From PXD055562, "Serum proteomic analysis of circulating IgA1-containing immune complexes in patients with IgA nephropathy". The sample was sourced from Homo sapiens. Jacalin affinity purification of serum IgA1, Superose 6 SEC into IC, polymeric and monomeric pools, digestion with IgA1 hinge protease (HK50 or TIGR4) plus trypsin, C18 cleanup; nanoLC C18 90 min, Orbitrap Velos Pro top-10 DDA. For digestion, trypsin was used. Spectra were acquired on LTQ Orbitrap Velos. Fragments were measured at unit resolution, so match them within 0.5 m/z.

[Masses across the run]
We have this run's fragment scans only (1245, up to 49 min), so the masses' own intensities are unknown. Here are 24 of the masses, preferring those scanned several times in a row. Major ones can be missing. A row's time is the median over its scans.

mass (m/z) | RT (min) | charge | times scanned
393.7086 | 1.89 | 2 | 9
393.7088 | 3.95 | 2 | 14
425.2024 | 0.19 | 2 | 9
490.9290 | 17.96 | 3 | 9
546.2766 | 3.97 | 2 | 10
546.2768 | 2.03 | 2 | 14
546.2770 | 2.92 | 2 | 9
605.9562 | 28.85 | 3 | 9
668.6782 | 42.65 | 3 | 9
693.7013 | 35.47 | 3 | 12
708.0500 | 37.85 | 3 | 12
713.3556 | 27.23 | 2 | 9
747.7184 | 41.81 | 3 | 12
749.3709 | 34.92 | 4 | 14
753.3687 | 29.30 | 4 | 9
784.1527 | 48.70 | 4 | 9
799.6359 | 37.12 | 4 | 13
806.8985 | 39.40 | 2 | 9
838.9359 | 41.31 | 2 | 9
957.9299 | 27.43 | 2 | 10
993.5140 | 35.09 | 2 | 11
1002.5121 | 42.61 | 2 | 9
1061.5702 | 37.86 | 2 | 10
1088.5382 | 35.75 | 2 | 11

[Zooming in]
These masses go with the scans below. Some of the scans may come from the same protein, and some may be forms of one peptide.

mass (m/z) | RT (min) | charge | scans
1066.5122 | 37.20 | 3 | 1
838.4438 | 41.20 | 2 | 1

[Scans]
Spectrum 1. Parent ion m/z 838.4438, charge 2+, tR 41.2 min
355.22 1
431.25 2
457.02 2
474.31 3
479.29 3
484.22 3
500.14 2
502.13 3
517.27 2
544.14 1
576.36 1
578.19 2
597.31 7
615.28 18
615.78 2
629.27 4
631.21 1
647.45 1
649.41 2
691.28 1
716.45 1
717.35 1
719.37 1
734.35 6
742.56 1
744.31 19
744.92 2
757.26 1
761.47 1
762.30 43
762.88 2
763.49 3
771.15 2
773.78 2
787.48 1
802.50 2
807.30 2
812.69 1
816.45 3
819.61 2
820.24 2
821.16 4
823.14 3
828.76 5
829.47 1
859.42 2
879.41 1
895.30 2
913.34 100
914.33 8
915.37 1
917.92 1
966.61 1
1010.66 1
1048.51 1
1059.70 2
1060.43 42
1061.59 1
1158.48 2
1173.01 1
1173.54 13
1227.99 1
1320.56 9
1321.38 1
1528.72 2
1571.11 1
Putative IDs: {"RVLDMEGKDEELIK at M+1": "very low, 30%", "something unlisted": "moderate, 70%"}
Protein: Filamin A-interacting protein 1-like (FILIP1L, Q4L180), if the peptide is right
Peak identities:
502.13 y_4
597.31 b_5-H2O
615.28 b_5
744.31 b_6
828.76 p-H2O++
1060.43 y_9
1061.59 y_9 iso1
1173.54 b_10

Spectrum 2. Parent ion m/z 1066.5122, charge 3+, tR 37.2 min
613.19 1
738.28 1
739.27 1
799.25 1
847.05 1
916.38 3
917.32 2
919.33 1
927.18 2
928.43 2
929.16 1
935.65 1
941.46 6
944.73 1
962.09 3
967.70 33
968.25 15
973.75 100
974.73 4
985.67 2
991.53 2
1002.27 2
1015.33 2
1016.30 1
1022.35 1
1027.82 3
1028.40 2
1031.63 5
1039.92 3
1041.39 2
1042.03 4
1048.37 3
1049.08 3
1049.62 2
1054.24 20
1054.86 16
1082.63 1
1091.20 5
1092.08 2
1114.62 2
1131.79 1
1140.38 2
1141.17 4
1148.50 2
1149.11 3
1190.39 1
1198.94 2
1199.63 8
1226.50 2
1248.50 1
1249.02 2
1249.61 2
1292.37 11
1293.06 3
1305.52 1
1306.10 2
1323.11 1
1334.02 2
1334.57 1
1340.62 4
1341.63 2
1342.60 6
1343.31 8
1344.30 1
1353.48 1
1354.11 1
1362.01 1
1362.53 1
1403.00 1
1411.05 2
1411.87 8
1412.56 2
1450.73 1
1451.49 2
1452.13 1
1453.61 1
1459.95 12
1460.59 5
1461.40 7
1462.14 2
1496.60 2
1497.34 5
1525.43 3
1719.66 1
Putative IDs: {"IEVSTEEAPEEENDFFNSFTTVLHKQR at M+1": "very low, 30%", "something unlisted": "moderate, 70%"}
Protein: PHD finger protein 3 (PHF3, Q92576), if the peptide is right
Peak identities:
1199.63 y_10-NH3
1306.10 b_23-H2O++
1459.95 y_12-H2O

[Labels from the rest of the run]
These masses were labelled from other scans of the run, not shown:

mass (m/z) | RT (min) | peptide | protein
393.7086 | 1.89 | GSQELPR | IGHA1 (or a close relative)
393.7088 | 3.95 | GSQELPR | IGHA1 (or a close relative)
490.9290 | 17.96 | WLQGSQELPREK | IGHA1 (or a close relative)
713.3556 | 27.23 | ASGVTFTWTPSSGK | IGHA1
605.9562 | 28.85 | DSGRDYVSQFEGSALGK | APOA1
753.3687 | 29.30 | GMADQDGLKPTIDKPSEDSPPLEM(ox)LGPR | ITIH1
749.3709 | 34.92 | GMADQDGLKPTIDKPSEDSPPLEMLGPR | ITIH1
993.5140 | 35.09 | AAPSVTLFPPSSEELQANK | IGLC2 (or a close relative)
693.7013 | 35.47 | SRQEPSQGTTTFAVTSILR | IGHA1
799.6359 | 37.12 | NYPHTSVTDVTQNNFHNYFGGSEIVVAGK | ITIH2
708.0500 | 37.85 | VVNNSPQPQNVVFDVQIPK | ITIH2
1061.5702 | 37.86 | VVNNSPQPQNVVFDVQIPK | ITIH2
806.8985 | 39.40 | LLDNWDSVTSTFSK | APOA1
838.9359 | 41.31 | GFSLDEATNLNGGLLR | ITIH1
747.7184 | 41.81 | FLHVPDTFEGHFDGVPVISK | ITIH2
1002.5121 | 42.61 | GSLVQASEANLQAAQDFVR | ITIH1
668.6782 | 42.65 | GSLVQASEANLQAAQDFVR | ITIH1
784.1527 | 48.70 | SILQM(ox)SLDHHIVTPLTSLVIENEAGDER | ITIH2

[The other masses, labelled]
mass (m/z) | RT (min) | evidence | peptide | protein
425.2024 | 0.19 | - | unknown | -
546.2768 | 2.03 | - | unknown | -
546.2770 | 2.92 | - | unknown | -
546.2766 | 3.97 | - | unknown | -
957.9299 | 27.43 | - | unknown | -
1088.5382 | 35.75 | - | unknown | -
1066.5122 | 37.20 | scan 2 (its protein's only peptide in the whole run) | IEVSTEEAPEEENDFFNSFTTVLHKQR at M+1 (only a guess) | PHF3, if the peptide is right (rests on one peptide)
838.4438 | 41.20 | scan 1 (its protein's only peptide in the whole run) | RVLDMEGKDEELIK at M+1 (only a guess) | FILIP1L, if the peptide is right (rests on one peptide)